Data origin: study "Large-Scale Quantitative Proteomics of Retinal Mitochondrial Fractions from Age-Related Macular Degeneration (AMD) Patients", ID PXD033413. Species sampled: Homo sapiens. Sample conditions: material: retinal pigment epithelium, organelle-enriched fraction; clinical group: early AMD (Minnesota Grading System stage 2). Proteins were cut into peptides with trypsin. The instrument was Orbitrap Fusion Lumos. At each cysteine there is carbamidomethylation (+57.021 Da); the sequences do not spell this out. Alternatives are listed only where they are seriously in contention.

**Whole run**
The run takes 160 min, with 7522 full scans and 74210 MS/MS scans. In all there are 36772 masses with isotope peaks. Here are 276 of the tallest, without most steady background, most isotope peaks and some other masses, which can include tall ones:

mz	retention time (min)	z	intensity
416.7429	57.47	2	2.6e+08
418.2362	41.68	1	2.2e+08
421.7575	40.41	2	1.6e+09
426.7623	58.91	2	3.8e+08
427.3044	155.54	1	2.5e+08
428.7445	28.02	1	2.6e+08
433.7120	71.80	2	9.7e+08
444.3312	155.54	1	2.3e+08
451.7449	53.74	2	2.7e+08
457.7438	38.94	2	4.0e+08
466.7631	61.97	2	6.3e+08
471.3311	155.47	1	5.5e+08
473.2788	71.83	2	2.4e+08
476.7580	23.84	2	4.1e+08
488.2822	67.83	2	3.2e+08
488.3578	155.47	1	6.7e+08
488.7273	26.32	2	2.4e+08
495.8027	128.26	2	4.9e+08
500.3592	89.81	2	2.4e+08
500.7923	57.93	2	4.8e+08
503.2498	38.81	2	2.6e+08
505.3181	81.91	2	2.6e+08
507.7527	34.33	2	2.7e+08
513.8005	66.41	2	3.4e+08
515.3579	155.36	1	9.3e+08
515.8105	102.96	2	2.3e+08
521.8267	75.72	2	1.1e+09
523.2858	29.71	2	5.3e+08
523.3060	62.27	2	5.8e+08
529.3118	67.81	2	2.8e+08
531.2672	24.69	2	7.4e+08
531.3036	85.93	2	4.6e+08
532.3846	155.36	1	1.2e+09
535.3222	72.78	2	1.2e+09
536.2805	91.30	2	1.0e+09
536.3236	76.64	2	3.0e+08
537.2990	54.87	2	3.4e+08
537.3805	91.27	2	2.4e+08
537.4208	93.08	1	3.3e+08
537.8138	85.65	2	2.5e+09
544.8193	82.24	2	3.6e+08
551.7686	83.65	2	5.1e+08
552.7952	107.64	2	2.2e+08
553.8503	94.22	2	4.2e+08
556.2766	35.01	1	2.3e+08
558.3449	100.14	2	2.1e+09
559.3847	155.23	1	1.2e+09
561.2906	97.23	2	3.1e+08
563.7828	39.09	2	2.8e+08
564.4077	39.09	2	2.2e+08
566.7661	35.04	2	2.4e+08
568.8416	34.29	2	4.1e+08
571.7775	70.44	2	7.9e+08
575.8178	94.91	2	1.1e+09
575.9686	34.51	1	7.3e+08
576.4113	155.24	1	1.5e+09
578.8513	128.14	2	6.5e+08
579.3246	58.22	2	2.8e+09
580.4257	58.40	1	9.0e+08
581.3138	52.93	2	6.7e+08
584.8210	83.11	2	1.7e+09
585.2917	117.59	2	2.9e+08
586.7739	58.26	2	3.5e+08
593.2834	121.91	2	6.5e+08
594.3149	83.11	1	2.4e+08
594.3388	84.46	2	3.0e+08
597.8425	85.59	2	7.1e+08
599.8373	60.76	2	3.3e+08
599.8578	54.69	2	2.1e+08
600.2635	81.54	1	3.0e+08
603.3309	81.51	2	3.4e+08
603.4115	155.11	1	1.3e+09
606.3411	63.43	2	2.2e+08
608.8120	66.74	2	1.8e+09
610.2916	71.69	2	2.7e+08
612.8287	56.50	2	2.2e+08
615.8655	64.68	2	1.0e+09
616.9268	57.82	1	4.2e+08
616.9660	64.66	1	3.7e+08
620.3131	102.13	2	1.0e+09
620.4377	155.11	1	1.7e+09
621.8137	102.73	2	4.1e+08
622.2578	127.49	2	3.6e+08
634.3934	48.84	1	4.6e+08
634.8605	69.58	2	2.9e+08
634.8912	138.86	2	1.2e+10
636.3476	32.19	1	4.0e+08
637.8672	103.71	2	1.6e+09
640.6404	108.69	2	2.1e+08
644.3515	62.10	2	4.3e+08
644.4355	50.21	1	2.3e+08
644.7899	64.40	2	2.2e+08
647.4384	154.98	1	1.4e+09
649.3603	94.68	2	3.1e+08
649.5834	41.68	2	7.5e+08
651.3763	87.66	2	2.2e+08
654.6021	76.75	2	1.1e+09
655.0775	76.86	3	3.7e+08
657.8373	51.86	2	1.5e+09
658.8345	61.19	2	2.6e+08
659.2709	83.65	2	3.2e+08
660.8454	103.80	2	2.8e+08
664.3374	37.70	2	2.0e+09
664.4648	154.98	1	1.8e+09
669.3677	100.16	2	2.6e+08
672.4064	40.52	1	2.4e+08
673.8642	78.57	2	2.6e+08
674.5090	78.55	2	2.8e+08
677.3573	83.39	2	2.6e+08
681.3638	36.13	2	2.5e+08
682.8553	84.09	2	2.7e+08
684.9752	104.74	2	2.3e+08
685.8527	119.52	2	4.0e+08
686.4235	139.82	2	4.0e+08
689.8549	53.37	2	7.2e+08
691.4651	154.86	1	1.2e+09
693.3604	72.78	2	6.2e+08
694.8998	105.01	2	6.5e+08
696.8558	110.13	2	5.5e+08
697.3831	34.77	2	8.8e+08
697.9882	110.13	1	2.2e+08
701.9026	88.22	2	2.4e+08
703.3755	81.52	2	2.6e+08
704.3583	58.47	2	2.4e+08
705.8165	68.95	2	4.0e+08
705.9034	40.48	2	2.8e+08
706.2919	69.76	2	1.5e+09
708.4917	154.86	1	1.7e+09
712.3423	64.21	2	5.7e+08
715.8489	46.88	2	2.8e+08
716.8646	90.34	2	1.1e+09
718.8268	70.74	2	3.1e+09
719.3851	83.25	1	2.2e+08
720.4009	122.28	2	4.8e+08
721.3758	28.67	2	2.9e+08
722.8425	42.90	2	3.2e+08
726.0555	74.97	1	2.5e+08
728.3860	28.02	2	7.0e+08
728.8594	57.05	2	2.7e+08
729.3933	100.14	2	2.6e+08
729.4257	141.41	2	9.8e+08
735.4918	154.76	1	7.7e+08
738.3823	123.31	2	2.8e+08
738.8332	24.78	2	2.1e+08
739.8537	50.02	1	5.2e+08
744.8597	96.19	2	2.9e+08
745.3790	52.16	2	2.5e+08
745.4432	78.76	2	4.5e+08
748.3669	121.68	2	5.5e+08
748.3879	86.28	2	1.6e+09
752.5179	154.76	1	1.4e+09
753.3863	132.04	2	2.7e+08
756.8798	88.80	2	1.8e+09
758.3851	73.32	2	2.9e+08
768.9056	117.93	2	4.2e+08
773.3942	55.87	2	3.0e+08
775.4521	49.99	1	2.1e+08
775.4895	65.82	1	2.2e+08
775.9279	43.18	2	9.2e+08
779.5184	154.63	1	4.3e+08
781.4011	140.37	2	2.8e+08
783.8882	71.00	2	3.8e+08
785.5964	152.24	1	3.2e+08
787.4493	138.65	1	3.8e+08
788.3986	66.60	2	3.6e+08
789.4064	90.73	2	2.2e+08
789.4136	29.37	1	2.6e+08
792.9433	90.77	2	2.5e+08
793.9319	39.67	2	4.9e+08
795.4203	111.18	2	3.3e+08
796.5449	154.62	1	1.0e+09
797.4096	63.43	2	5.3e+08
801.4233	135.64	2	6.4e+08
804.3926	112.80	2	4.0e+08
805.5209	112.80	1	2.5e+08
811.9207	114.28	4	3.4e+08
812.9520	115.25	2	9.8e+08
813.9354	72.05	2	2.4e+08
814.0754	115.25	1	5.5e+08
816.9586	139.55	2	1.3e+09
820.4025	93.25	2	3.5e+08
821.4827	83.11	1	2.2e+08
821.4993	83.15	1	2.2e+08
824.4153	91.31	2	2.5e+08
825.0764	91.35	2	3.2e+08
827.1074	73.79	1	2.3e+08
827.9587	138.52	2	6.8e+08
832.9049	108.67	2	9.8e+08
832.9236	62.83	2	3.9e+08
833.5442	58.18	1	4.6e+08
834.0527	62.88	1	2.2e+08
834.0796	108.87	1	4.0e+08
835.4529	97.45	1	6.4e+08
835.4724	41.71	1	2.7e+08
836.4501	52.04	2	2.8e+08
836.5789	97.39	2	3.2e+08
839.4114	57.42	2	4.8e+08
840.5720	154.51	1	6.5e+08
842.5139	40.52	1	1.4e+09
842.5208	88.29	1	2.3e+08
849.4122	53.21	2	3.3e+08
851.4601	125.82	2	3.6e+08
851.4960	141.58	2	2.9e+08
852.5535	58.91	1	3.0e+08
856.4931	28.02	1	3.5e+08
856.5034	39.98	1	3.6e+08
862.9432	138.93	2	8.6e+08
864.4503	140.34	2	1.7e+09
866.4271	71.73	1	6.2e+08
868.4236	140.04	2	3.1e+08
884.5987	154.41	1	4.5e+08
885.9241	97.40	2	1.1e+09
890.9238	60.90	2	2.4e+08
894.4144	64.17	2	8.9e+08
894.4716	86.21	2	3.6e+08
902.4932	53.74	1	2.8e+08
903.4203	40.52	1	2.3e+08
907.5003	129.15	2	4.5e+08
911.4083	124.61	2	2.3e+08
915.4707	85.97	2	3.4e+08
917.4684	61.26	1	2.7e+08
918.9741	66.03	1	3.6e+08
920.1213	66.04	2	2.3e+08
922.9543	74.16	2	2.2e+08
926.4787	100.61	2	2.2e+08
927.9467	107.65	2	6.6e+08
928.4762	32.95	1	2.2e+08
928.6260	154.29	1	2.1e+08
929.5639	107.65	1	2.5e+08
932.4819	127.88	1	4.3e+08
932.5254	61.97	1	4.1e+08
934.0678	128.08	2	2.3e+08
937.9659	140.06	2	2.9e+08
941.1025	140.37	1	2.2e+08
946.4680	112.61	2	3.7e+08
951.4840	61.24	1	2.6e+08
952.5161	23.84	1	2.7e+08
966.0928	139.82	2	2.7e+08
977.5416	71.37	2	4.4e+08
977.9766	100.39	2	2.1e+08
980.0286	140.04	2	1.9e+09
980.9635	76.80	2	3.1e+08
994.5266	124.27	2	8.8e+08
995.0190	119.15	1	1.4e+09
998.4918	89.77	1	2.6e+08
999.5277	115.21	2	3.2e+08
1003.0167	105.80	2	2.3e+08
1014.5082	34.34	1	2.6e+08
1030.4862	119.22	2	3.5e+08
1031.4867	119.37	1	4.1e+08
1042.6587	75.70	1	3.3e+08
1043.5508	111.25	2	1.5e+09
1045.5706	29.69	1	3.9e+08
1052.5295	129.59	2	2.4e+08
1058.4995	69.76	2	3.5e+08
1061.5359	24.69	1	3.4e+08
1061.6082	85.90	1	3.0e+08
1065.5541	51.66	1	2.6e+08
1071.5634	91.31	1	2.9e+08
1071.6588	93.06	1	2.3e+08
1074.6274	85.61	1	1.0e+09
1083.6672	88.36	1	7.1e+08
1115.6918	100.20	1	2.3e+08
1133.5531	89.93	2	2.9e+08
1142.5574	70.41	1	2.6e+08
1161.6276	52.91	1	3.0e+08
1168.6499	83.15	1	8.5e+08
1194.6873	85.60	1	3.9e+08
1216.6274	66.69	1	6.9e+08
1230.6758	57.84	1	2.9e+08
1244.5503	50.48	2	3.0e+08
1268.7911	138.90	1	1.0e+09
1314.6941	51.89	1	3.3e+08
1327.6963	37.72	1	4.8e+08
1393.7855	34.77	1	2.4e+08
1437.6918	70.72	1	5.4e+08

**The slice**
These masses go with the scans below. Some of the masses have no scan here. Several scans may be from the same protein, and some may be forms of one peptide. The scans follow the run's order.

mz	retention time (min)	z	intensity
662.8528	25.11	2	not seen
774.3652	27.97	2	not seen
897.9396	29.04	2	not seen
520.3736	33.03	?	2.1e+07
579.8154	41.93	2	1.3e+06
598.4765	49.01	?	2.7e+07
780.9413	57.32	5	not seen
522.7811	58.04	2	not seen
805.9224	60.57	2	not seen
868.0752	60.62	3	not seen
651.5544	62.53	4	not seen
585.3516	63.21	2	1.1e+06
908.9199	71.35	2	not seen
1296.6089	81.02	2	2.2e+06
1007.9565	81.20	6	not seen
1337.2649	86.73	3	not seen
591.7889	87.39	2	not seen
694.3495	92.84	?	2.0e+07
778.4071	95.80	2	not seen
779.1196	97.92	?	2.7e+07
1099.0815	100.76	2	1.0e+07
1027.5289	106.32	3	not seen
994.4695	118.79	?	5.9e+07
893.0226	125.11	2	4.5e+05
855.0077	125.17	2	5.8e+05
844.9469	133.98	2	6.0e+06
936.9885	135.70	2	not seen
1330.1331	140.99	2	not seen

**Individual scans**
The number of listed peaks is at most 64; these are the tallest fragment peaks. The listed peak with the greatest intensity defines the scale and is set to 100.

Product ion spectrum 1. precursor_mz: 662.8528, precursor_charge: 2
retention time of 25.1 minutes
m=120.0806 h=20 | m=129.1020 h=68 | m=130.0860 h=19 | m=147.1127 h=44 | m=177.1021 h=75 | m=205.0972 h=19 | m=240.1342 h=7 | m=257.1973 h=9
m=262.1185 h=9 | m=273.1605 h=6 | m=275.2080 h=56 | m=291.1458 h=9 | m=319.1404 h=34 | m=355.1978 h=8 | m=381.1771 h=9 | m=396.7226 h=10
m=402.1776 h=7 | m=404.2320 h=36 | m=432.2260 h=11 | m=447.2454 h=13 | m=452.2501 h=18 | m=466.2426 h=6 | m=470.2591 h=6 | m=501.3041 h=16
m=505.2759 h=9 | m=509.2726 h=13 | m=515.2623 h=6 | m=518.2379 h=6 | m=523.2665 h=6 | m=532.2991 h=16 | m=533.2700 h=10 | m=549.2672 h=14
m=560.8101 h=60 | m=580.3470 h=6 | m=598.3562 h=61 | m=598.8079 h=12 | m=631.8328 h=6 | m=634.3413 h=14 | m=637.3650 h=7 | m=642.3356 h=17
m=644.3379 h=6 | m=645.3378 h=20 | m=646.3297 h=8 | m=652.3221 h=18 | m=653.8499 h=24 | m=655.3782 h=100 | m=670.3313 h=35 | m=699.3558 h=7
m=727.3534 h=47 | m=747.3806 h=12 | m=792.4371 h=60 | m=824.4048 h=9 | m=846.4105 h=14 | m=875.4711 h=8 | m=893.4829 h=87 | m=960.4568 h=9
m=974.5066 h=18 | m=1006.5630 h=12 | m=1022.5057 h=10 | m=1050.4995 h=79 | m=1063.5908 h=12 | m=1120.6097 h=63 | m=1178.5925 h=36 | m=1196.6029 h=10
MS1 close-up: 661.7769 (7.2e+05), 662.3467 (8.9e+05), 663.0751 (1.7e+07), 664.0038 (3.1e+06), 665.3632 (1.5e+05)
Proposed peptide: GFGGITHGPPEKK (99%)
From: Very long-chain specific acyl-CoA dehydrogenase, mitochondrial (ACADVL, P49748)
Assigned peaks: 147.1127 y1+, 275.2080 y2+, 501.3041 y4+, 598.3562 y5+, 655.3782 y6+, 792.4371 y7+, 396.7226 y7++, 893.4829 y8+, 447.2454 y8++, 1006.5630 y9+, 1063.5908 y10+, 532.2991 y10++, 1120.6097 y11+, 560.8101 y11++, 634.3413 y12++, 205.0972 b2+, 262.1185 b3+, 319.1404 b4+, 432.2260 b5+, 533.2700 b6+, 670.3313 b7+, 727.3534 b8+, 824.4048 b9+, 1050.4995 b11+, 1178.5925 b12+, 129.1020 y1-H2O+, 130.0860 y1-NH3+, 257.1973 y2-H2O+, 580.3470 y5-H2O+, 637.3650 y6-H2O+, 875.4711 y8-H2O+, 515.2623 b6-H2O+, 652.3221 b7-H2O+, 177.1021 a2+, 291.1458 a4+, 404.2320 a5+, 505.2759 a6+, 642.3356 a7+, 699.3558 a8+, 1022.5057 a11+, 653.8499 prec-H2O++, 355.1978 internal PEK, 381.1771 internal GPPE, 452.2501 internal PPEK, 120.0806 immonium F

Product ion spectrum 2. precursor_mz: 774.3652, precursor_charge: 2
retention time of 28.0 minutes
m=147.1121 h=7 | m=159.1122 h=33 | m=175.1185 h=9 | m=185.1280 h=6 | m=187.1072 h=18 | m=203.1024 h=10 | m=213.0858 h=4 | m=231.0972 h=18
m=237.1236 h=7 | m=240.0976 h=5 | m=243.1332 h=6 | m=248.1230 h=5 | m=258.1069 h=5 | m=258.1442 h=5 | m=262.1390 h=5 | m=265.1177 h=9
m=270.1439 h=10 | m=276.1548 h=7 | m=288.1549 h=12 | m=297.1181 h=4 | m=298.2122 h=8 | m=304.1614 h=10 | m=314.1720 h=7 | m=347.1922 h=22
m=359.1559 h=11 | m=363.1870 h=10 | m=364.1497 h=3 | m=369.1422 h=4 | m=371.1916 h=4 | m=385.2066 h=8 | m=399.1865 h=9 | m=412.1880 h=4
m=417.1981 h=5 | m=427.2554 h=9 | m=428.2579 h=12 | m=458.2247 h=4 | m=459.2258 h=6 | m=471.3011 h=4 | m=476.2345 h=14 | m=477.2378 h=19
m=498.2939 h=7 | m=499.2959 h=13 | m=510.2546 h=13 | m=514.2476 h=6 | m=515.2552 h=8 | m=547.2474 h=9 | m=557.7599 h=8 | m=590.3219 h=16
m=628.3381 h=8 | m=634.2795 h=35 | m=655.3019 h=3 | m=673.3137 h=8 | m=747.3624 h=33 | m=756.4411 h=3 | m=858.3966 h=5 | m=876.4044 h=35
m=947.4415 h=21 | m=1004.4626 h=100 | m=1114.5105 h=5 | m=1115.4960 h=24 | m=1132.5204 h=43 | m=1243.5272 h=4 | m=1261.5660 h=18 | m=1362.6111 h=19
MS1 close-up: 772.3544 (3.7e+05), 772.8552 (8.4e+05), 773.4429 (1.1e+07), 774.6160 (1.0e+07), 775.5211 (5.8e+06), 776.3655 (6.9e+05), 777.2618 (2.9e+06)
Proposed peptide: no confident match
Part of the spectrum fits: SVTEQGAELSNEER, charge 2, m/z 774.86; its peaks: 175.1185 y1+, 187.1072 b2+, 288.1549 b3+, 304.1614 y2+, 417.1981 b4+, 547.2474 y4+, 634.2795 y5+, 673.3137 b7+, 747.3624 y6+, 876.4044 y7+, 947.4415 y8+, 1004.4626 y9+, 1132.5204 y10+, 1261.5660 y11+, 1362.6111 y12+

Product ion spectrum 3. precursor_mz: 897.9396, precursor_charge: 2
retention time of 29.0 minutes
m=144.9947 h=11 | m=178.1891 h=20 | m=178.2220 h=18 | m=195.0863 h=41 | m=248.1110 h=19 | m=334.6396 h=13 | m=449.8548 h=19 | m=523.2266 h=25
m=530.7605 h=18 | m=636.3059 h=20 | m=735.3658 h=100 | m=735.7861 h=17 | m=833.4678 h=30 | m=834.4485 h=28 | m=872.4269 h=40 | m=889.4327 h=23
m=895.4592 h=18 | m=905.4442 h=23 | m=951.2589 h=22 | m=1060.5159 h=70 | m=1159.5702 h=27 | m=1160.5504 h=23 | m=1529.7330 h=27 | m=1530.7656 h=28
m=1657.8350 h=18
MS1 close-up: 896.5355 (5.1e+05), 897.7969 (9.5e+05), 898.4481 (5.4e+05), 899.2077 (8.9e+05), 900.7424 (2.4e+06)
Proposed peptide: HGAGAEISTVHPEQYAK (90%)
From: Phosphatidylinositol 5-phosphate 4-kinase type-2 gamma (PIP4K2C, Q8TBX8)
Assigned peaks: 735.3658 y6+, 872.4269 y7+, 1159.5702 y10+, 1529.7330 y14+, 1657.8350 y16+, 195.0863 b2+, 523.2266 b6+, 636.3059 b7+, 1060.5159 b11+, 530.7605 b11++, 248.1110 b3-H2O+, 905.4442 b10-H2O+, 889.4327 prec-NH3++

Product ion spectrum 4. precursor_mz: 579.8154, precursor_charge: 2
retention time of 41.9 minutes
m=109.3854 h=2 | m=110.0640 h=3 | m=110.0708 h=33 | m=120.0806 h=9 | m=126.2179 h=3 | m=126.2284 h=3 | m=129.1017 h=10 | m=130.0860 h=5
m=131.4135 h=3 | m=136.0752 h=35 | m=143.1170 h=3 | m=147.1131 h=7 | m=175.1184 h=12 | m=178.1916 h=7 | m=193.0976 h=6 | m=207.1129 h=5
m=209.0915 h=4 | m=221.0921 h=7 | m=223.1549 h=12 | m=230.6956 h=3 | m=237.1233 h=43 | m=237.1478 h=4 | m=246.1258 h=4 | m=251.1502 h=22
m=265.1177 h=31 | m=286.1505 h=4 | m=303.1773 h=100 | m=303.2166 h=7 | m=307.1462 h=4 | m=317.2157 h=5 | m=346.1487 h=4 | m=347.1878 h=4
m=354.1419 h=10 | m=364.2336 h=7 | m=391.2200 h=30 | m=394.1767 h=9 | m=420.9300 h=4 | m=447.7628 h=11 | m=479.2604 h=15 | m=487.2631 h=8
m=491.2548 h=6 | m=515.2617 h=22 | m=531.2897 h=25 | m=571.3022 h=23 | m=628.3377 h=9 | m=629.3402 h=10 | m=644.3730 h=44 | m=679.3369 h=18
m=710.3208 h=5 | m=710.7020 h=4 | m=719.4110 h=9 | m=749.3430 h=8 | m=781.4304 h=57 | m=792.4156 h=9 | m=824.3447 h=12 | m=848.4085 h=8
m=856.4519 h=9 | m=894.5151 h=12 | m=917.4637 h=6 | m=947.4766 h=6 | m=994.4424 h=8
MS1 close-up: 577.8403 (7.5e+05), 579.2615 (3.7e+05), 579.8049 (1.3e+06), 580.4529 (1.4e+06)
Proposed peptide: TYIHIIDQR (99%)
From: Beta,beta-carotene 15,15'-dioxygenase (BCO1, Q9HAY6)
Assigned peaks: 175.1184 y1+, 303.1773 y2+, 531.2897 y4+, 644.3730 y5+, 781.4304 y6+, 391.2200 y6++, 894.5151 y7+, 447.7628 y7++, 265.1177 b2+, 515.2617 b4+, 628.3377 b5+, 856.4519 b7+, 286.1505 y2-NH3+, 237.1233 a2+, 487.2631 a4+, 571.3022 prec-NH3++, 223.1549 internal IH-CO, 251.1502 internal IH, 364.2336 internal IHI, 479.2604 internal HIID, 110.0708 immonium H, 136.0752 immonium Y
Likely also present: YGADKDVVVLTSSQTR, charge 3, m/z 580.30; its peaks: 221.0921 b2+, 491.2548 y4+, 679.3369 y6+, 749.3430 b7+, 792.4156 y7+, 848.4085 b8+, 947.4766 b9+

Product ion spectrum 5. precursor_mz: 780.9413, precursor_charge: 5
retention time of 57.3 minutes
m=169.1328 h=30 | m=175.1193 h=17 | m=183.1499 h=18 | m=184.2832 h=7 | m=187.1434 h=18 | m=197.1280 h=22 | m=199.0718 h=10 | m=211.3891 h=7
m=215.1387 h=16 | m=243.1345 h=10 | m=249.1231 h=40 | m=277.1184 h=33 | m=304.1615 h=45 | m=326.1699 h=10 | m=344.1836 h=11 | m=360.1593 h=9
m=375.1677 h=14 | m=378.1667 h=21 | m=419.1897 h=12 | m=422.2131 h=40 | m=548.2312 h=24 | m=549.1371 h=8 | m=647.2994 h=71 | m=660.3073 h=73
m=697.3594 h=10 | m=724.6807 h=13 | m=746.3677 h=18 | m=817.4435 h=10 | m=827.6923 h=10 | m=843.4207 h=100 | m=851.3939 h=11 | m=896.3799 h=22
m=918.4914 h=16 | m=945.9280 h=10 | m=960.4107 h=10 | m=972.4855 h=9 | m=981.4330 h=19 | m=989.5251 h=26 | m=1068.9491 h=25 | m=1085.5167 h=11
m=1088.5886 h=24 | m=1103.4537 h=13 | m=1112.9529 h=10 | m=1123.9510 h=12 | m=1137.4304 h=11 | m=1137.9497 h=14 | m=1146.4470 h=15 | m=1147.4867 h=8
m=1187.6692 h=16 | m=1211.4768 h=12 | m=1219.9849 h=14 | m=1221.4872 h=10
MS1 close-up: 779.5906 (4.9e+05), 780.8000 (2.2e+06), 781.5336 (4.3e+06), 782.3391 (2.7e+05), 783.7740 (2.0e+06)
Proposed peptide: FETLEPEVSHEETEHSYHVEETDSSEPVVEDER (90%)
From: a variant or close relative of Aspartyl/asparaginyl beta-hydroxylase (ASPH, Q12797)
Assigned peaks: 175.1193 y1+, 304.1615 y2+, 419.1897 y3+, 548.2312 y4+, 647.2994 y5+, 746.3677 y6+, 843.4207 y7+, 422.2131 y7++, 277.1184 b2+, 378.1667 b3+, 360.1593 b3-H2O+, 249.1231 a2+, 169.1328 internal PV-CO, 187.1434 internal TL-CO, 197.1280 internal PV, 215.1387 internal TL, 243.1345 internal LE, 326.1699 internal PEV, 344.1836 internal ETL

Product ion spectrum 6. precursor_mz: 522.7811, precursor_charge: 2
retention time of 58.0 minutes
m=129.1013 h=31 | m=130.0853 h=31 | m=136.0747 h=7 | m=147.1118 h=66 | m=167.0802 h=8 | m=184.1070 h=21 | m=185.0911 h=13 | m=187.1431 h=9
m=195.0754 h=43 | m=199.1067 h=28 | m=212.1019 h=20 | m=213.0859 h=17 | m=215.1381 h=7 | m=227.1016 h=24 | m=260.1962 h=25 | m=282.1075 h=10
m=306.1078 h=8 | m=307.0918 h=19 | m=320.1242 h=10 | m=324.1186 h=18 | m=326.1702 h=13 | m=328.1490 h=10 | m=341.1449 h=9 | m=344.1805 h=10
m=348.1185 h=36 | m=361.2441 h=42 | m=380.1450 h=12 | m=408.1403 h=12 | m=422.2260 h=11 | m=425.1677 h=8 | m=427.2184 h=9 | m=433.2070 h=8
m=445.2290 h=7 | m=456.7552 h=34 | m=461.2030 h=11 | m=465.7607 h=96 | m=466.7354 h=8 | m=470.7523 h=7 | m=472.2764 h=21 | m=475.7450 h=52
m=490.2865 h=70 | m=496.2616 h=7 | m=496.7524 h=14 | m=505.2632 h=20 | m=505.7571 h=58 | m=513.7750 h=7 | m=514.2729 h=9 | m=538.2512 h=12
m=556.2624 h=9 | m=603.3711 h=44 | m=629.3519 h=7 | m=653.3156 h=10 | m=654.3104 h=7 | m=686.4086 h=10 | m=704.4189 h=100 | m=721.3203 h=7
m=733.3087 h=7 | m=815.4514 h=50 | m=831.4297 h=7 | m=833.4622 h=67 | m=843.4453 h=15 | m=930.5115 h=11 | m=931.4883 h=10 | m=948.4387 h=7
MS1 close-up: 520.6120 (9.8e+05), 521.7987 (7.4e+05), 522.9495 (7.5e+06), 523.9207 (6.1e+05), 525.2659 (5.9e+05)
Proposed peptide: none found

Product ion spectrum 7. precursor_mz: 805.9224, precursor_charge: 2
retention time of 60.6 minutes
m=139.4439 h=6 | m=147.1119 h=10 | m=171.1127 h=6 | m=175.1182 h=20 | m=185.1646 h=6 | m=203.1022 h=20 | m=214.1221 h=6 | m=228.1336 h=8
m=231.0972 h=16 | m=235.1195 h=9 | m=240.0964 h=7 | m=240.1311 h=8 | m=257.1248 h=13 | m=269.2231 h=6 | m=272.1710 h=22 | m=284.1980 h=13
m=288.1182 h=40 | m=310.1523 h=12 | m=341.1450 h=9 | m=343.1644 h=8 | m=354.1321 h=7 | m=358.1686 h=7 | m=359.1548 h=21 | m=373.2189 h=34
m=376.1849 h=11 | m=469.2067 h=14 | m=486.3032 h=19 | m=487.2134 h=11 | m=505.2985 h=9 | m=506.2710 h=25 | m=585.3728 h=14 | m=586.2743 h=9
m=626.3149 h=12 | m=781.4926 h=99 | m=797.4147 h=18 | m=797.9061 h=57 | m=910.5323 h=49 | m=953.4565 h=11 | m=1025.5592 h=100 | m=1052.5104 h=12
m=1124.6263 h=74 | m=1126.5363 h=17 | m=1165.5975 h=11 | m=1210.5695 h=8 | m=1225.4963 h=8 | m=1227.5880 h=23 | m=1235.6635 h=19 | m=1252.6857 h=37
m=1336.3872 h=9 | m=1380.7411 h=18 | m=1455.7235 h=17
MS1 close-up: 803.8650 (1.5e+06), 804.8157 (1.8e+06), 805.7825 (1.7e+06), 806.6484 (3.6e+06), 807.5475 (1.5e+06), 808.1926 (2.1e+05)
Proposed peptide: TEGAQVDEPVVITPR (99%)
From: Beta/gamma crystallin domain-containing protein 1 (CRYBG1, Q9Y4K1)
Assigned peaks: 175.1182 y1+, 272.1710 y2+, 373.2189 y3+, 486.3032 y4+, 585.3728 y5+, 781.4926 y7+, 910.5323 y8+, 1025.5592 y9+, 1124.6263 y10+, 1252.6857 y11+, 1380.7411 y13+, 231.0972 b2+, 288.1182 b3+, 359.1548 b4+, 487.2134 b5+, 1235.6635 y11-NH3+, 341.1450 b4-H2O+, 469.2067 b5-H2O+, 203.1022 a2+, 797.4147 prec-NH3++, 228.1336 internal QV, 257.1248 internal GAQ
Likely also present: VAIVTGGTDGIGYSTAK, charge 2, m/z 805.42; its peaks: 147.1119 y1+, 171.1127 b2+, 284.1980 b3+, 626.3149 y6+, 1126.5363 y12+, 1227.5880 y13+

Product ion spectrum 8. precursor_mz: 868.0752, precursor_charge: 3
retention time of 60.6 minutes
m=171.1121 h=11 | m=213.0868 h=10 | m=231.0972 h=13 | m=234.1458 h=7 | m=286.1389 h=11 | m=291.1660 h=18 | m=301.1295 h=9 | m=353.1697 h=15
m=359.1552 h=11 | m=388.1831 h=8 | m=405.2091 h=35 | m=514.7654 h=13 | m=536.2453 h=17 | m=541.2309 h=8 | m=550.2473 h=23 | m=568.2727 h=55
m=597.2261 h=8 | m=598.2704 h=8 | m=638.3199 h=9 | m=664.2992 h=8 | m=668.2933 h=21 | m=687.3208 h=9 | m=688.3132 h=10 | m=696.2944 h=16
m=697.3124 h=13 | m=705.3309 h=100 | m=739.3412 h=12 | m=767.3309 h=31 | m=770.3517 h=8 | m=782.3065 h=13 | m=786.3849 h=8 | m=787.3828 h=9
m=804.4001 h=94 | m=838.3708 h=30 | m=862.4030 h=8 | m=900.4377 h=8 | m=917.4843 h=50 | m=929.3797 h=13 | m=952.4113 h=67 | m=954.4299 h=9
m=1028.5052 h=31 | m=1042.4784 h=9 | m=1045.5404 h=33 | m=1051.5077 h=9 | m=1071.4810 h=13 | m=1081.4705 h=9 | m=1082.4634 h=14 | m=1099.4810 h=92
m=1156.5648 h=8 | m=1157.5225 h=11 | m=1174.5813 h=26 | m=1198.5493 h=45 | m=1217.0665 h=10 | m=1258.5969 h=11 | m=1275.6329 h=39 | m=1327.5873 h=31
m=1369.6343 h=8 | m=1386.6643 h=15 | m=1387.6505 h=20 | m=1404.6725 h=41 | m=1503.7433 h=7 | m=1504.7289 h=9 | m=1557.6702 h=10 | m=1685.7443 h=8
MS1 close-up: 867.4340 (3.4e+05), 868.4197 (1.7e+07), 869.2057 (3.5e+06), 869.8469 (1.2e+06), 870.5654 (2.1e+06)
Proposed peptide: GIDSEGHAANFVETEQIVHYNGSK (99%)
From: Phosphatidylinositol-3-phosphatase SAC1 (SACM1L, Q9NTJ5)
Assigned peaks: 234.1458 y2+, 291.1660 y3+, 405.2091 y4+, 568.2727 y5+, 705.3309 y6+, 353.1697 y6++, 804.4001 y7+, 917.4843 y8+, 1045.5404 y9+, 1174.5813 y10+, 1275.6329 y11+, 638.3199 y11++, 1404.6725 y12+, 1503.7433 y13+, 171.1121 b2+, 286.1389 b3+, 696.2944 b7+, 767.3309 b8+, 838.3708 b9+, 952.4113 b10+, 1099.4810 b11+, 550.2473 b11++, 1198.5493 b12+, 1327.5873 b13+, 664.2992 b13++, 1557.6702 b15+, 1685.7443 b16+, 388.1831 y4-NH3+, 687.3208 y6-H2O+, 786.3849 y7-H2O+, 514.7654 y9-NH3++, 1156.5648 y10-H2O+, 1258.5969 y11-NH3+, 1386.6643 y12-H2O+, 1387.6505 y12-NH3+, 541.2309 b6-H2O+, 1081.4705 b11-H2O+, 1082.4634 b11-NH3+, 739.3412 a8+, 1071.4810 a11+, 862.4030 prec-NH3+++, 213.0868 internal ET-H2O, 231.0972 internal ET, 301.1295 internal HY, 359.1552 internal TEQ

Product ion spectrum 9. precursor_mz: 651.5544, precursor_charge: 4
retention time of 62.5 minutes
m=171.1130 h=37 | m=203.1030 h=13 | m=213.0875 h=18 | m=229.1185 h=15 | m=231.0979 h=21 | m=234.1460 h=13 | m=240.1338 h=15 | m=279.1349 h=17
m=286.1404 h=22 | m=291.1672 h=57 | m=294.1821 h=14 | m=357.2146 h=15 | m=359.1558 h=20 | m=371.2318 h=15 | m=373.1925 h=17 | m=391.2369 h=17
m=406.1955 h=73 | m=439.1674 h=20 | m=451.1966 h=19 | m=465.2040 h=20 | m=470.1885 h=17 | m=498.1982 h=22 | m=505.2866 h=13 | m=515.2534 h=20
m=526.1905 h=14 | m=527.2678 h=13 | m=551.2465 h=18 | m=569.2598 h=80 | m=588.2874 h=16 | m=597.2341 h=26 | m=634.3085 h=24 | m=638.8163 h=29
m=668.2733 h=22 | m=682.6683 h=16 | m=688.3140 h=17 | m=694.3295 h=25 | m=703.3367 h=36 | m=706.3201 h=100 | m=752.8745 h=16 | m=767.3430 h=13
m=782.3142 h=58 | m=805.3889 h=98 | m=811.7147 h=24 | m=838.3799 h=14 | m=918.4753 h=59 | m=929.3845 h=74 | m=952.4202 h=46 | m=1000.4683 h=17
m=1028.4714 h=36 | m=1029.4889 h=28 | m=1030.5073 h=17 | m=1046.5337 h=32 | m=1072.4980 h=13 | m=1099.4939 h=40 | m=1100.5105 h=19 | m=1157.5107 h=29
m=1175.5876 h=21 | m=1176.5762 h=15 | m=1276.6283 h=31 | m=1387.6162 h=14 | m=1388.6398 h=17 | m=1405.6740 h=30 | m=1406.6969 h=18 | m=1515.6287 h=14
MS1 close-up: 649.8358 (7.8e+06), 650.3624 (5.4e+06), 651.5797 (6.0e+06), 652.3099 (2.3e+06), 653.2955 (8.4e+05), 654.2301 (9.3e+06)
Against scan 8, the neutral mass is about 0.98 Da heavier. Recurring here: that scan's b2+, b3+, b8+, b9+, b10+, b11+, y2+ and y3+. Shifted by that mass: that scan's y4+ to 406.1955, y5+ to 569.2598, y6+ to 706.3201, y7+ to 805.3889, y8+ to 918.4753.
Proposed peptide: GIDSEGHAANFVETEQIVHYN[Deamidated]GSK (99%)
From: Phosphatidylinositol-3-phosphatase SAC1 (SACM1L, Q9NTJ5)
Assigned peaks: 234.1460 y2+, 291.1672 y3+, 406.1955 y4+, 569.2598 y5+, 706.3201 y6+, 805.3889 y7+, 918.4753 y8+, 1046.5337 y9+, 1175.5876 y10+, 588.2874 y10++, 1276.6283 y11+, 638.8163 y11++, 1405.6740 y12+, 703.3367 y12++, 752.8745 y13++, 811.7147 y22+++, 171.1130 b2+, 286.1404 b3+, 767.3430 b8+, 838.3799 b9+, 952.4202 b10+, 1099.4939 b11+, 551.2465 y5-H2O+, 688.3140 y6-H2O+, 515.2534 y9-NH3++, 1388.6398 y12-NH3+, 694.3295 y12-H2O++, 203.1030 internal ET-CO, 213.0875 internal ET-H2O, 229.1185 internal ID, 231.0979 internal ET, 359.1558 internal TEQ

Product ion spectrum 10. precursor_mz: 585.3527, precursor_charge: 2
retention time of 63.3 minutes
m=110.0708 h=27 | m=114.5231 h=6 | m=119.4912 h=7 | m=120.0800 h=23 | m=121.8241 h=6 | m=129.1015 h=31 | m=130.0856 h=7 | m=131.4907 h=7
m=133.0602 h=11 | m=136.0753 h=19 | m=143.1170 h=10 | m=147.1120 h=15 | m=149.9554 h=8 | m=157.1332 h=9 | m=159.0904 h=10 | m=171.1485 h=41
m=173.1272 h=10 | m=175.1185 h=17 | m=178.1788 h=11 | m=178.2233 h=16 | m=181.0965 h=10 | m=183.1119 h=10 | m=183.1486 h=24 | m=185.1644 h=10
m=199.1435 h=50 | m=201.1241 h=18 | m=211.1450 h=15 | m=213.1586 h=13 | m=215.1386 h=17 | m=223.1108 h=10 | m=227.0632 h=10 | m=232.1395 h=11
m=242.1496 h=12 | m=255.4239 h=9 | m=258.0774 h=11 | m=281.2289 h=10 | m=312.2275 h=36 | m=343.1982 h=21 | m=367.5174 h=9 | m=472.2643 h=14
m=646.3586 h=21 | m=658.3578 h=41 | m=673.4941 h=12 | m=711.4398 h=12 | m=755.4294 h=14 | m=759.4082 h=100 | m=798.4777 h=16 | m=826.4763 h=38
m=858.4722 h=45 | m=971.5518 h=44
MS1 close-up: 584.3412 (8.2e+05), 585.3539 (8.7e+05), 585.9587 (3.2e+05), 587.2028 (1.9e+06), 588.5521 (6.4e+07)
Proposed peptide: VVLVTGAGAGLGR (99%)
From: Peroxisomal multifunctional enzyme type 2 (HSD17B4, P51659)
Assigned peaks: 175.1185 y1+, 232.1395 y2+, 658.3578 y8+, 759.4082 y9+, 858.4722 y10+, 971.5518 y11+, 199.1435 b2+, 312.2275 b3+, 171.1485 a2+, 173.1272 internal VT-CO, 183.1119 internal VT-H2O, 185.1644 internal VL-CO, 201.1241 internal VT, 213.1586 internal VL, 242.1496 internal AGL

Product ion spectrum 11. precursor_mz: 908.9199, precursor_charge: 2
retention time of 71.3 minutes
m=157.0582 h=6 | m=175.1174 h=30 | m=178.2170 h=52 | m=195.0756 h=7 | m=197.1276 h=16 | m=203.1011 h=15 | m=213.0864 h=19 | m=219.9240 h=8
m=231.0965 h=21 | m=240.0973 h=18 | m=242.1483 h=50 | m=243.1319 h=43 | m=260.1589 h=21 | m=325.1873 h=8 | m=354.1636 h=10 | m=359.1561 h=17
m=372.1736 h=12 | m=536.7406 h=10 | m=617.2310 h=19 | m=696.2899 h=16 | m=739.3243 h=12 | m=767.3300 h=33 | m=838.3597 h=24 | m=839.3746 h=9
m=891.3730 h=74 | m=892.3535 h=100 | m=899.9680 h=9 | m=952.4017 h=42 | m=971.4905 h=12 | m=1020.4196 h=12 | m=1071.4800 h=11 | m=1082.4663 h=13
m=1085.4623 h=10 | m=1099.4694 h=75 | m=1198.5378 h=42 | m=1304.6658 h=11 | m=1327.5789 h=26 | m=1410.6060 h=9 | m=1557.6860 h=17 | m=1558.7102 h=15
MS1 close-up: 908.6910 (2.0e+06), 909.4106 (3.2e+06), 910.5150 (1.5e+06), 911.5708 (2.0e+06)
Relative to scan 8, the neutral mass is about 785.38 Da lighter. Recurring here: scan 8's b7+, b8+, b9+, b10+, b11+, b12+, b13+ and b15+. Moved by the same mass: scan 8's y9+ to 260.1589 (y2+ here).
Proposed peptide: GIDSEGHAANFVETEQI (99%)
From: Phosphatidylinositol-3-phosphatase SAC1 (SACM1L, Q9NTJ5)
Assigned peaks: 260.1589 y2+, 696.2899 b7+, 767.3300 b8+, 838.3597 b9+, 952.4017 b10+, 1099.4694 b11+, 1198.5378 b12+, 1327.5789 b13+, 1557.6860 b15+, 242.1483 y2-H2O+, 243.1319 y2-NH3+, 372.1736 y3-NH3+, 1410.6060 b14-H2O+, 1071.4800 a11+

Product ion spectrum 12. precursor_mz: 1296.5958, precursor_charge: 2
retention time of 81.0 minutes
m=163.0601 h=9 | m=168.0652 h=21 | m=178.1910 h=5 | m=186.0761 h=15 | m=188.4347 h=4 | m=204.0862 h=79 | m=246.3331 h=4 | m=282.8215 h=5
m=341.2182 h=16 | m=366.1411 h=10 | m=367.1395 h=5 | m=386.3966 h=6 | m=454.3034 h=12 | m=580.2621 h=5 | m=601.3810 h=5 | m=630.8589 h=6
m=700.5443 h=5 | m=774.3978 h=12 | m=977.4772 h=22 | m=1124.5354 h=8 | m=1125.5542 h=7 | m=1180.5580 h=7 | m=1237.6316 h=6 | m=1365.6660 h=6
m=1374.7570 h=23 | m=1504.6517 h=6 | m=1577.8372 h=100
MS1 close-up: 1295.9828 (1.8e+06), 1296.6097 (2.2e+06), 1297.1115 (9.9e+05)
Proposed peptide: LVQLFPN[Glycan:HexNAc2Hex5]DTSLK selected as M+1 (90%)
From: Aspartyl/asparaginyl beta-hydroxylase (ASPH, Q12797)
Assigned peaks: 774.3978 y7+, 341.2182 b3+, 454.3034 b4+, 601.3810 b5+, 168.0652 HexNAc-2H2O oxonium, 186.0761 HexNAc-H2O oxonium, 204.0862 HexNAc oxonium, 366.1411 HexHexNAc oxonium, 1374.7570 Y0+, 1577.8372 Y1+

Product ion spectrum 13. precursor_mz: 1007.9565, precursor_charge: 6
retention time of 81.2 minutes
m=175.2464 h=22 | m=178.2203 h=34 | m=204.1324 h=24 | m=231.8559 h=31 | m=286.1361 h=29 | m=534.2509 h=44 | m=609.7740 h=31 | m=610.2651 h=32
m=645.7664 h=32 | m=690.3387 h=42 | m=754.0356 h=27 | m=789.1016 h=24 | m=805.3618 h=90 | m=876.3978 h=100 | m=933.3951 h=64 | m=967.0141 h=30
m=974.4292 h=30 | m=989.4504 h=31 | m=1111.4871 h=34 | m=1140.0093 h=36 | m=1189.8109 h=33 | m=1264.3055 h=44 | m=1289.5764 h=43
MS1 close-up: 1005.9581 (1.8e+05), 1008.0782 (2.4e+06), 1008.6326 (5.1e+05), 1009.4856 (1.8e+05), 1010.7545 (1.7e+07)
Proposed peptide: no peptide assigned

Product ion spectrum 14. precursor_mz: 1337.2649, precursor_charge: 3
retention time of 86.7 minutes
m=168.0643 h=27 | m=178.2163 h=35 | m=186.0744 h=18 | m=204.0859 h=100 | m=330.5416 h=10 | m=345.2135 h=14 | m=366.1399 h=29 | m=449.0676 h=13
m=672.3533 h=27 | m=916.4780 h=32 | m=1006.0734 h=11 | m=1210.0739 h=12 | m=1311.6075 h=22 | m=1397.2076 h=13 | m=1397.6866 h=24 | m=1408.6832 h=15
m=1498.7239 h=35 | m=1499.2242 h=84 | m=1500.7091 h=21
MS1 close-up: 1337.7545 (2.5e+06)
Proposed peptide: unknown

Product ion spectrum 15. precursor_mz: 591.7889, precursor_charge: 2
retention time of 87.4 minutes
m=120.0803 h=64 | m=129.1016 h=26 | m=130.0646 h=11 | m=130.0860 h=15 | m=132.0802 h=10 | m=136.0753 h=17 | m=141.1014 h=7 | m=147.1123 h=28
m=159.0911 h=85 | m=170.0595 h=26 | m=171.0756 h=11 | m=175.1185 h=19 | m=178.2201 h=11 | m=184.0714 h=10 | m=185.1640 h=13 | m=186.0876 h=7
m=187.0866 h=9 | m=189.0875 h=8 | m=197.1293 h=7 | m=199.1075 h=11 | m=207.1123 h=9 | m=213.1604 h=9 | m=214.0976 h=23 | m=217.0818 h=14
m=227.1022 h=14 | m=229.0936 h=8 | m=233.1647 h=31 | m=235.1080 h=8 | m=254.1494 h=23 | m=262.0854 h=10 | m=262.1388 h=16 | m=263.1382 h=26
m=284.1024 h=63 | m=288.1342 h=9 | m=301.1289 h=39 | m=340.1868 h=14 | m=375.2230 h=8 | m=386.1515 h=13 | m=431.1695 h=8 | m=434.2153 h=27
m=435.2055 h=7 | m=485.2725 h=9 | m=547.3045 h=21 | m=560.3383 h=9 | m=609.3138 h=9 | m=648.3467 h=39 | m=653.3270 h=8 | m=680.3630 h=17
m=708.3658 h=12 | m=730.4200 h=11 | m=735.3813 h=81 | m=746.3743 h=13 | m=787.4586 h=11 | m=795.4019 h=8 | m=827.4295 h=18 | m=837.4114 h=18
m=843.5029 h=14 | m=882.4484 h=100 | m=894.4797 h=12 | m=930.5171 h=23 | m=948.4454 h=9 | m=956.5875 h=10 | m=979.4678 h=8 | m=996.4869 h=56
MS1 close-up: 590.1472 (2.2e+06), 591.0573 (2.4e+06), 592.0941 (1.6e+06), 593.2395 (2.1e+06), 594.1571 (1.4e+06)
Proposed peptide: WNFSTLCVR (99%)
From: Sialin (SLC17A5, Q9NRA2)
Assigned peaks: 175.1185 y1+, 434.2153 y3+, 547.3045 y4+, 648.3467 y5+, 735.3813 y6+, 882.4484 y7+, 996.4869 y8+, 301.1289 b2+, 979.4678 y8-NH3+, 284.1024 b2-NH3+, 431.1695 b3-NH3+, 171.0756 internal ST-H2O, 189.0875 internal ST, 207.1123 internal FS-CO, 235.1080 internal FS, 120.0803 immonium F, 159.0911 immonium W

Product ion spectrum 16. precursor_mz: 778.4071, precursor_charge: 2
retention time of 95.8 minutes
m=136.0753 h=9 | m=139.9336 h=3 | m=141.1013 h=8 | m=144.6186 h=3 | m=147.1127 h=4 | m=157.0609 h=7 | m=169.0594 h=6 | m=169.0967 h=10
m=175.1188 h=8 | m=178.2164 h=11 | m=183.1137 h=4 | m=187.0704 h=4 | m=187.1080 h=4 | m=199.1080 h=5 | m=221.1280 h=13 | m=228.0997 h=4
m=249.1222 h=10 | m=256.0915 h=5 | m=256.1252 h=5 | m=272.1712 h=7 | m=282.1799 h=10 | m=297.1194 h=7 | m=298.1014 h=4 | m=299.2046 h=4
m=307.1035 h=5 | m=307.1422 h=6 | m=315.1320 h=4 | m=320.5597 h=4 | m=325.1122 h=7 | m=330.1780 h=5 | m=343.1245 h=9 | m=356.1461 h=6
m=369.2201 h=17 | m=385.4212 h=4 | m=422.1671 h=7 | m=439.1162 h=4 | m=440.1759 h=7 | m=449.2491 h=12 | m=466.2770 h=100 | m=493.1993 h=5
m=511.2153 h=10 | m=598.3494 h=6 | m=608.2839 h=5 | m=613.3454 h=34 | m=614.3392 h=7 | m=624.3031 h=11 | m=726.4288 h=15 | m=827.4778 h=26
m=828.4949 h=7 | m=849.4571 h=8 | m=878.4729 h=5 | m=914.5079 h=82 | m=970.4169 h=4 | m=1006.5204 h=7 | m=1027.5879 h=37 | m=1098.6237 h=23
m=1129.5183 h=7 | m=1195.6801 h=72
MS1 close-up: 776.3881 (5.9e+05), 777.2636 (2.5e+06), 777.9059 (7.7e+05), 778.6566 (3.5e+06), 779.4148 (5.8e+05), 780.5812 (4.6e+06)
Proposed peptide: EGSSPALSTLFPPPR (99%)
From: Solute carrier family 12 member 9 (SLC12A9, Q9BXP2)
Assigned peaks: 175.1188 y1+, 272.1712 y2+, 369.2201 y3+, 466.2770 y4+, 613.3454 y5+, 726.4288 y6+, 827.4778 y7+, 914.5079 y8+, 1027.5879 y9+, 1098.6237 y10+, 1195.6801 y11+, 598.3494 y11++, 187.0704 b2+, 449.2491 y4-NH3+, 169.0594 b2-H2O+, 256.0915 b3-H2O+, 343.1245 b4-H2O+, 440.1759 b5-H2O+, 511.2153 b6-H2O+, 624.3031 b7-H2O+, 141.1013 internal PA-CO, 169.0967 internal PA, 282.1799 internal PAL

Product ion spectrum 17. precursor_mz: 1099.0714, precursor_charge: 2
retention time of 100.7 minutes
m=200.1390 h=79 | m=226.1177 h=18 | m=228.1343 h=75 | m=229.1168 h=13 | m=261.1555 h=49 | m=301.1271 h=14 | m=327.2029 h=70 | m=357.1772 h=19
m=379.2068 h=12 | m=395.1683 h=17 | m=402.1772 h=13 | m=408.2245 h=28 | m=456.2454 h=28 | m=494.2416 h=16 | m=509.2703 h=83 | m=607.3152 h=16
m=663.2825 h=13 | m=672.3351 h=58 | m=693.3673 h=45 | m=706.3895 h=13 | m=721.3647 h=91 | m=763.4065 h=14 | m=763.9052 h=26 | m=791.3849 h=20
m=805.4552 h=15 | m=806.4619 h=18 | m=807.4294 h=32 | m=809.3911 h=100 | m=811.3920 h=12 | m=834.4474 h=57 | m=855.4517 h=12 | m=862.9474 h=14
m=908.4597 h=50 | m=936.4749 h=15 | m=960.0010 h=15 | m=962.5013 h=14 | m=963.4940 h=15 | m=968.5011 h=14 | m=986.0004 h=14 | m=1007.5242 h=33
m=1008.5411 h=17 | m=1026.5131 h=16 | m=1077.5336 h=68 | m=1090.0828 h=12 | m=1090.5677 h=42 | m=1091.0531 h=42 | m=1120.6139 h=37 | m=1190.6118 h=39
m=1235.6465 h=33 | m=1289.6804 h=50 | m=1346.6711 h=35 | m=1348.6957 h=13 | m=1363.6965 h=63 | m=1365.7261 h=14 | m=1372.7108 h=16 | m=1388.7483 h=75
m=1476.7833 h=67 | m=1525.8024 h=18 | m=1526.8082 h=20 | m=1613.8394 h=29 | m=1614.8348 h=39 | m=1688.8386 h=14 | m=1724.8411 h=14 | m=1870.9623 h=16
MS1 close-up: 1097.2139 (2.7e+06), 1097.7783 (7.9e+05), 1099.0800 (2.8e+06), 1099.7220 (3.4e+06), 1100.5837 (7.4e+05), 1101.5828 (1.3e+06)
Proposed peptide: NLVEQHIQDIVVHYTFNK (99%)
From: Dolichyl-diphosphooligosaccharide--protein glycosyltransferase subunit 1 (RPN1, P04843)
Assigned peaks: 261.1555 y2+, 408.2245 y3+, 509.2703 y4+, 672.3351 y5+, 809.3911 y6+, 908.4597 y7+, 1007.5242 y8+, 1120.6139 y9+, 1235.6465 y10+, 1363.6965 y11+, 1476.7833 y12+, 1613.8394 y13+, 807.4294 y13++, 1870.9623 y15+, 228.1343 b2+, 327.2029 b3+, 456.2454 b4+, 721.3647 b6+, 834.4474 b7+, 962.5013 b8+, 1077.5336 b9+, 1190.6118 b10+, 1289.6804 b11+, 1388.7483 b12+, 1525.8024 b13+, 763.4065 b13++, 791.3849 y6-H2O+, 1346.6711 y11-NH3+, 862.9474 y14-NH3++, 960.0010 b16-H2O++, 200.1390 a2+, 693.3673 a6+, 1090.5677 prec-NH3++, 229.1168 internal VE, 301.1271 internal HY, 357.1772 internal VEQ, 379.2068 internal QHI, 395.1683 internal EQH, 402.1772 internal HYT, 1526.8082 b13+ isotope, 1614.8348 y13+ isotope

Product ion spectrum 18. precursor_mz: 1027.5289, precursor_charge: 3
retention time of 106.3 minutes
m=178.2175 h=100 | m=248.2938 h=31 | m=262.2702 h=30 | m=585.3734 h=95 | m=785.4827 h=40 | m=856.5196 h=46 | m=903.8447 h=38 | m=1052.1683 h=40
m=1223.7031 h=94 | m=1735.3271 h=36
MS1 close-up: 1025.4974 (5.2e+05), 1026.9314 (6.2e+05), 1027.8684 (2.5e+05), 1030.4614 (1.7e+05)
Proposed peptide: EVYELHVQVTEMSPAGSPAAQATVPVTIR (60%)
From: Cadherin-related family member 1 (CDHR1, Q96JP9), if the peptide is right
Assigned peaks: 585.3734 y5+, 785.4827 y7+, 856.5196 y8+, 1223.7031 y12+

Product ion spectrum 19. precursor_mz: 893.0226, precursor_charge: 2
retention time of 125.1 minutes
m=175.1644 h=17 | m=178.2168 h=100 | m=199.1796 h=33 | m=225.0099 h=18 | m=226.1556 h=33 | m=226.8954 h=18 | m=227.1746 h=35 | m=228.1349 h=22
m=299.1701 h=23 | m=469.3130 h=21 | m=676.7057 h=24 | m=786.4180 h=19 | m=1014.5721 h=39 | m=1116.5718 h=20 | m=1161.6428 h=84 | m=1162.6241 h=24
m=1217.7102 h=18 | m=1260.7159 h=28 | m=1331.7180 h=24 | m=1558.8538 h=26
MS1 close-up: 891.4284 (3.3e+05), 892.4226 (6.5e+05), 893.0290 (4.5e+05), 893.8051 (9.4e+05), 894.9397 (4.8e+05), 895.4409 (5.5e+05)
Proposed peptide: IILNAVFGFINNPKPK (90%)
From: Torsin-1A (TOR1A, O14656)
Assigned peaks: 469.3130 y4+, 1014.5721 y9+, 1161.6428 y10+, 1260.7159 y11+, 1558.8538 y14+, 227.1746 b2+, 226.1556 y2-H2O+, 199.1796 a2+, 228.1349 internal LN, 299.1701 internal LNA

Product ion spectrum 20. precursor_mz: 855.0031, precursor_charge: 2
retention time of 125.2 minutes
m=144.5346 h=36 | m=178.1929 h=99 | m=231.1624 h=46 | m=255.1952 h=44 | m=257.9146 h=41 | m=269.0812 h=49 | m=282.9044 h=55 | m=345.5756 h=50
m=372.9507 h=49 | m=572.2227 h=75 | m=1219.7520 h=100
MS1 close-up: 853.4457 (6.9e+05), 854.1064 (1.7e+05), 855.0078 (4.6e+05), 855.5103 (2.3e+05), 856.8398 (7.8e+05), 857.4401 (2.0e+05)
Proposed peptide: FWRPQLLLLVGNPR (60%)
From: Solute carrier family 12 member 9 (SLC12A9, Q9BXP2), if the peptide is right
Assigned peaks: 1219.7520 y11+

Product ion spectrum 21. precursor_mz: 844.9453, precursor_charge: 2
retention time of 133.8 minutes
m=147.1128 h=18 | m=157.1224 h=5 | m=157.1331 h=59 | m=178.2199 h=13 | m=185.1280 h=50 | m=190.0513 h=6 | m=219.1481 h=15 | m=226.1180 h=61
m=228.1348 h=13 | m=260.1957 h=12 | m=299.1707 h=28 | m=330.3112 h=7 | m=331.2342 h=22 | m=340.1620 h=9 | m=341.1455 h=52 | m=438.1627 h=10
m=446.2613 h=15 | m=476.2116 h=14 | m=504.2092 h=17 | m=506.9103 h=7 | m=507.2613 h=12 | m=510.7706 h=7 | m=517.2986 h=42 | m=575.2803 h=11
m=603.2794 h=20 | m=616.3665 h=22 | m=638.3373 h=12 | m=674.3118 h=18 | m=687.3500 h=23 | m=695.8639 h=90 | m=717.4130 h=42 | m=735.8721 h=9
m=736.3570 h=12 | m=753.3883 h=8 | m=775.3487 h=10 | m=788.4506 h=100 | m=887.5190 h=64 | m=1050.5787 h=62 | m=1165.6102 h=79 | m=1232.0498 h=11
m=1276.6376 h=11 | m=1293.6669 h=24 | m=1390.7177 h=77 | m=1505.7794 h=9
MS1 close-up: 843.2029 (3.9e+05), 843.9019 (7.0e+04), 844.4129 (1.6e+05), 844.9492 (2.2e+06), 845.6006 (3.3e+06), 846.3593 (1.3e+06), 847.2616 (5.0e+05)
Proposed peptide: ALNPQDYVATVADALK (99%)
From: Solute carrier family 12 member 9 (SLC12A9, Q9BXP2)
Assigned peaks: 147.1128 y1+, 260.1957 y2+, 331.2342 y3+, 446.2613 y4+, 517.2986 y5+, 616.3665 y6+, 717.4130 y7+, 788.4506 y8+, 887.5190 y9+, 1050.5787 y10+, 1165.6102 y11+, 1293.6669 y12+, 1390.7177 y13+, 695.8639 y13++, 185.1280 b2+, 299.1707 b3+, 1276.6376 y12-NH3+, 638.3373 y12-H2O++, 687.3500 y13-NH3++, 507.2613 b5-NH3+, 157.1331 a2+, 226.1180 internal PQ, 228.1348 internal LN, 340.1620 internal NPQ, 341.1455 internal PQD, 504.2092 internal PQDY, 603.2794 internal PQDYV, 674.3118 internal PQDYVA

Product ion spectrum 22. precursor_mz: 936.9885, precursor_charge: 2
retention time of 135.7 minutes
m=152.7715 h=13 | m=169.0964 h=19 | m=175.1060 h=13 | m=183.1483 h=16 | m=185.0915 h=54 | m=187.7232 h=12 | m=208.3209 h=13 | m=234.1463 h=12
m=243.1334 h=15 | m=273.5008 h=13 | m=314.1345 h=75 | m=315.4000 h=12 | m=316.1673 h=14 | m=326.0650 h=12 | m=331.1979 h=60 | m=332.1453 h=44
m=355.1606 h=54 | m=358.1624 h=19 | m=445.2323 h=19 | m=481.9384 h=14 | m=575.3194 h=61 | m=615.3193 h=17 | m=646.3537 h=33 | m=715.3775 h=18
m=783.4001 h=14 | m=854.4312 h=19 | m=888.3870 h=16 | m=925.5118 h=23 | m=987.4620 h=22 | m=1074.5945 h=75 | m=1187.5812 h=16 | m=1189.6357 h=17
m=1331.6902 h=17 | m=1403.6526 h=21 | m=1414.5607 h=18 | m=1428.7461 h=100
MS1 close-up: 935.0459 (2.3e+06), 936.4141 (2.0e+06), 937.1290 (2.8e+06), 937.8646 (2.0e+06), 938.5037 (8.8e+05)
Proposed peptide: TTELPAADPFALAPFPSK (99%)
From: Uncharacterized protein FLJ45252 (Q6ZSR9)
Assigned peaks: 234.1463 y2+, 331.1979 y3+, 575.3194 y5+, 646.3537 y6+, 1074.5945 y10+, 1189.6357 y11+, 1331.6902 y13+, 1428.7461 y14+, 332.1453 b3+, 445.2323 b4+, 185.0915 b2-H2O+, 314.1345 b3-H2O+, 175.1060 a2+, 169.0964 internal PA, 316.1673 internal PFA, 355.1606 internal PAAD
Likely also present: LEDLSESIVNDFAYMK, charge 2, m/z 937.45; its peaks: 243.1334 b2+, 358.1624 b3+, 888.3870 y7+, 987.4620 y8+, 1187.5812 y10+, 1403.6526 y12+

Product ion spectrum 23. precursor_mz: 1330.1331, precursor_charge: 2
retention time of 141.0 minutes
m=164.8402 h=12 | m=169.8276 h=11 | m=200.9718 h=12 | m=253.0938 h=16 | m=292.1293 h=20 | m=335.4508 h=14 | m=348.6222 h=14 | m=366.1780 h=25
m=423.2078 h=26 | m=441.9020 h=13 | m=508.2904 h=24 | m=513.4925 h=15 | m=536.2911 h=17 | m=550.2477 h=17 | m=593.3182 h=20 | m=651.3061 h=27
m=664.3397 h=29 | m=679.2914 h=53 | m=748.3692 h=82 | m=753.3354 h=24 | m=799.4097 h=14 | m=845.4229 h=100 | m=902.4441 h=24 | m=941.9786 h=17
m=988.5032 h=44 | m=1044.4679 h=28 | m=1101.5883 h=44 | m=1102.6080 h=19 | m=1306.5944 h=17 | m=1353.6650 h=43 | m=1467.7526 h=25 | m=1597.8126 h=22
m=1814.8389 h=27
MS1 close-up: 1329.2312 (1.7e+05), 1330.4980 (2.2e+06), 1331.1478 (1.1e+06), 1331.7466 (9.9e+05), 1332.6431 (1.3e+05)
Proposed peptide: DHLPPPEEEPLVLMCGPPPMIQY (90%)
From: NADH-cytochrome b5 reductase 3 (CYB5R3, P00387)
Assigned peaks: 651.3061 y5+, 748.3692 y6+, 845.4229 y7+, 902.4441 y8+, 1306.5944 y11+, 253.0938 b2+, 366.1780 b3+, 1044.4679 b9+, 1353.6650 b12+, 1597.8126 b14+, 799.4097 b14++, 1814.8389 b16+, 292.1293 y2-H2O+, 423.2078 internal PPPM, 536.2911 internal PPPMI, 550.2477 internal PPPEE, 679.2914 internal PPPEEE

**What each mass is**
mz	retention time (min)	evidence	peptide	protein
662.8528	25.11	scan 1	GFGGITHGPPEKK	ACADVL
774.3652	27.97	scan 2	unknown	-
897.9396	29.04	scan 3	HGAGAEISTVHPEQYAK	PIP4K2C
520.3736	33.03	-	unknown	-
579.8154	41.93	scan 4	TYIHIIDQR	BCO1
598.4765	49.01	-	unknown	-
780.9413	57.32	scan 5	FETLEPEVSHEETEHSYHVEETDSSEPVVEDER	a variant or close relative of ASPH
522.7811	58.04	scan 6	unknown	-
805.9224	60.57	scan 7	TEGAQVDEPVVITPR	CRYBG1
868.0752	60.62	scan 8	GIDSEGHAANFVETEQIVHYNGSK	SACM1L
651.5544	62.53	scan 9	GIDSEGHAANFVETEQIVHYN[Deamidated]GSK	SACM1L
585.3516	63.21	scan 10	VVLVTGAGAGLGR	HSD17B4
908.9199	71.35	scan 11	GIDSEGHAANFVETEQI	SACM1L
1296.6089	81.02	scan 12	LVQLFPN[Glycan:HexNAc2Hex5]DTSLK selected as M+1	ASPH
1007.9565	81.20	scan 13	unknown	-
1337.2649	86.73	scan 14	unknown	-
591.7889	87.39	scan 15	WNFSTLCVR	SLC17A5
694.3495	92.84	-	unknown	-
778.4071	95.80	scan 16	EGSSPALSTLFPPPR	SLC12A9
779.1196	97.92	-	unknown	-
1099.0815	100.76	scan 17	NLVEQHIQDIVVHYTFNK	RPN1
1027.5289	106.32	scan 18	EVYELHVQVTEMSPAGSPAAQATVPVTIR (uncertain)	CDHR1, if the peptide is right
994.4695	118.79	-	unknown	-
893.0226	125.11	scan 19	IILNAVFGFINNPKPK	TOR1A
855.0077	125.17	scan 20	FWRPQLLLLVGNPR (uncertain)	SLC12A9, if the peptide is right
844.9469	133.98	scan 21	ALNPQDYVATVADALK	SLC12A9
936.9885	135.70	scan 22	TTELPAADPFALAPFPSK	Uncharacterized protein FLJ45252 (Q6ZSR9)
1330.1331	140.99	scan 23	DHLPPPEEEPLVLMCGPPPMIQY	CYB5R3

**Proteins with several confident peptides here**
- Scans 5 and 12: 2 peptides of Aspartyl/asparaginyl beta-hydroxylase (ASPH, Q12797) or of its close relatives.
- Scans 8, 9 and 11: 2 peptides of Phosphatidylinositol-3-phosphatase SAC1 (SACM1L, Q9NTJ5). These scans cover residues 227-250 of its 587 residues.
- Scans 16 and 21: 2 peptides of Solute carrier family 12 member 9 (SLC12A9, Q9BXP2). These scans cover residues 656-670 and 677-692 of its 914 residues. Scan 20 may belong here too.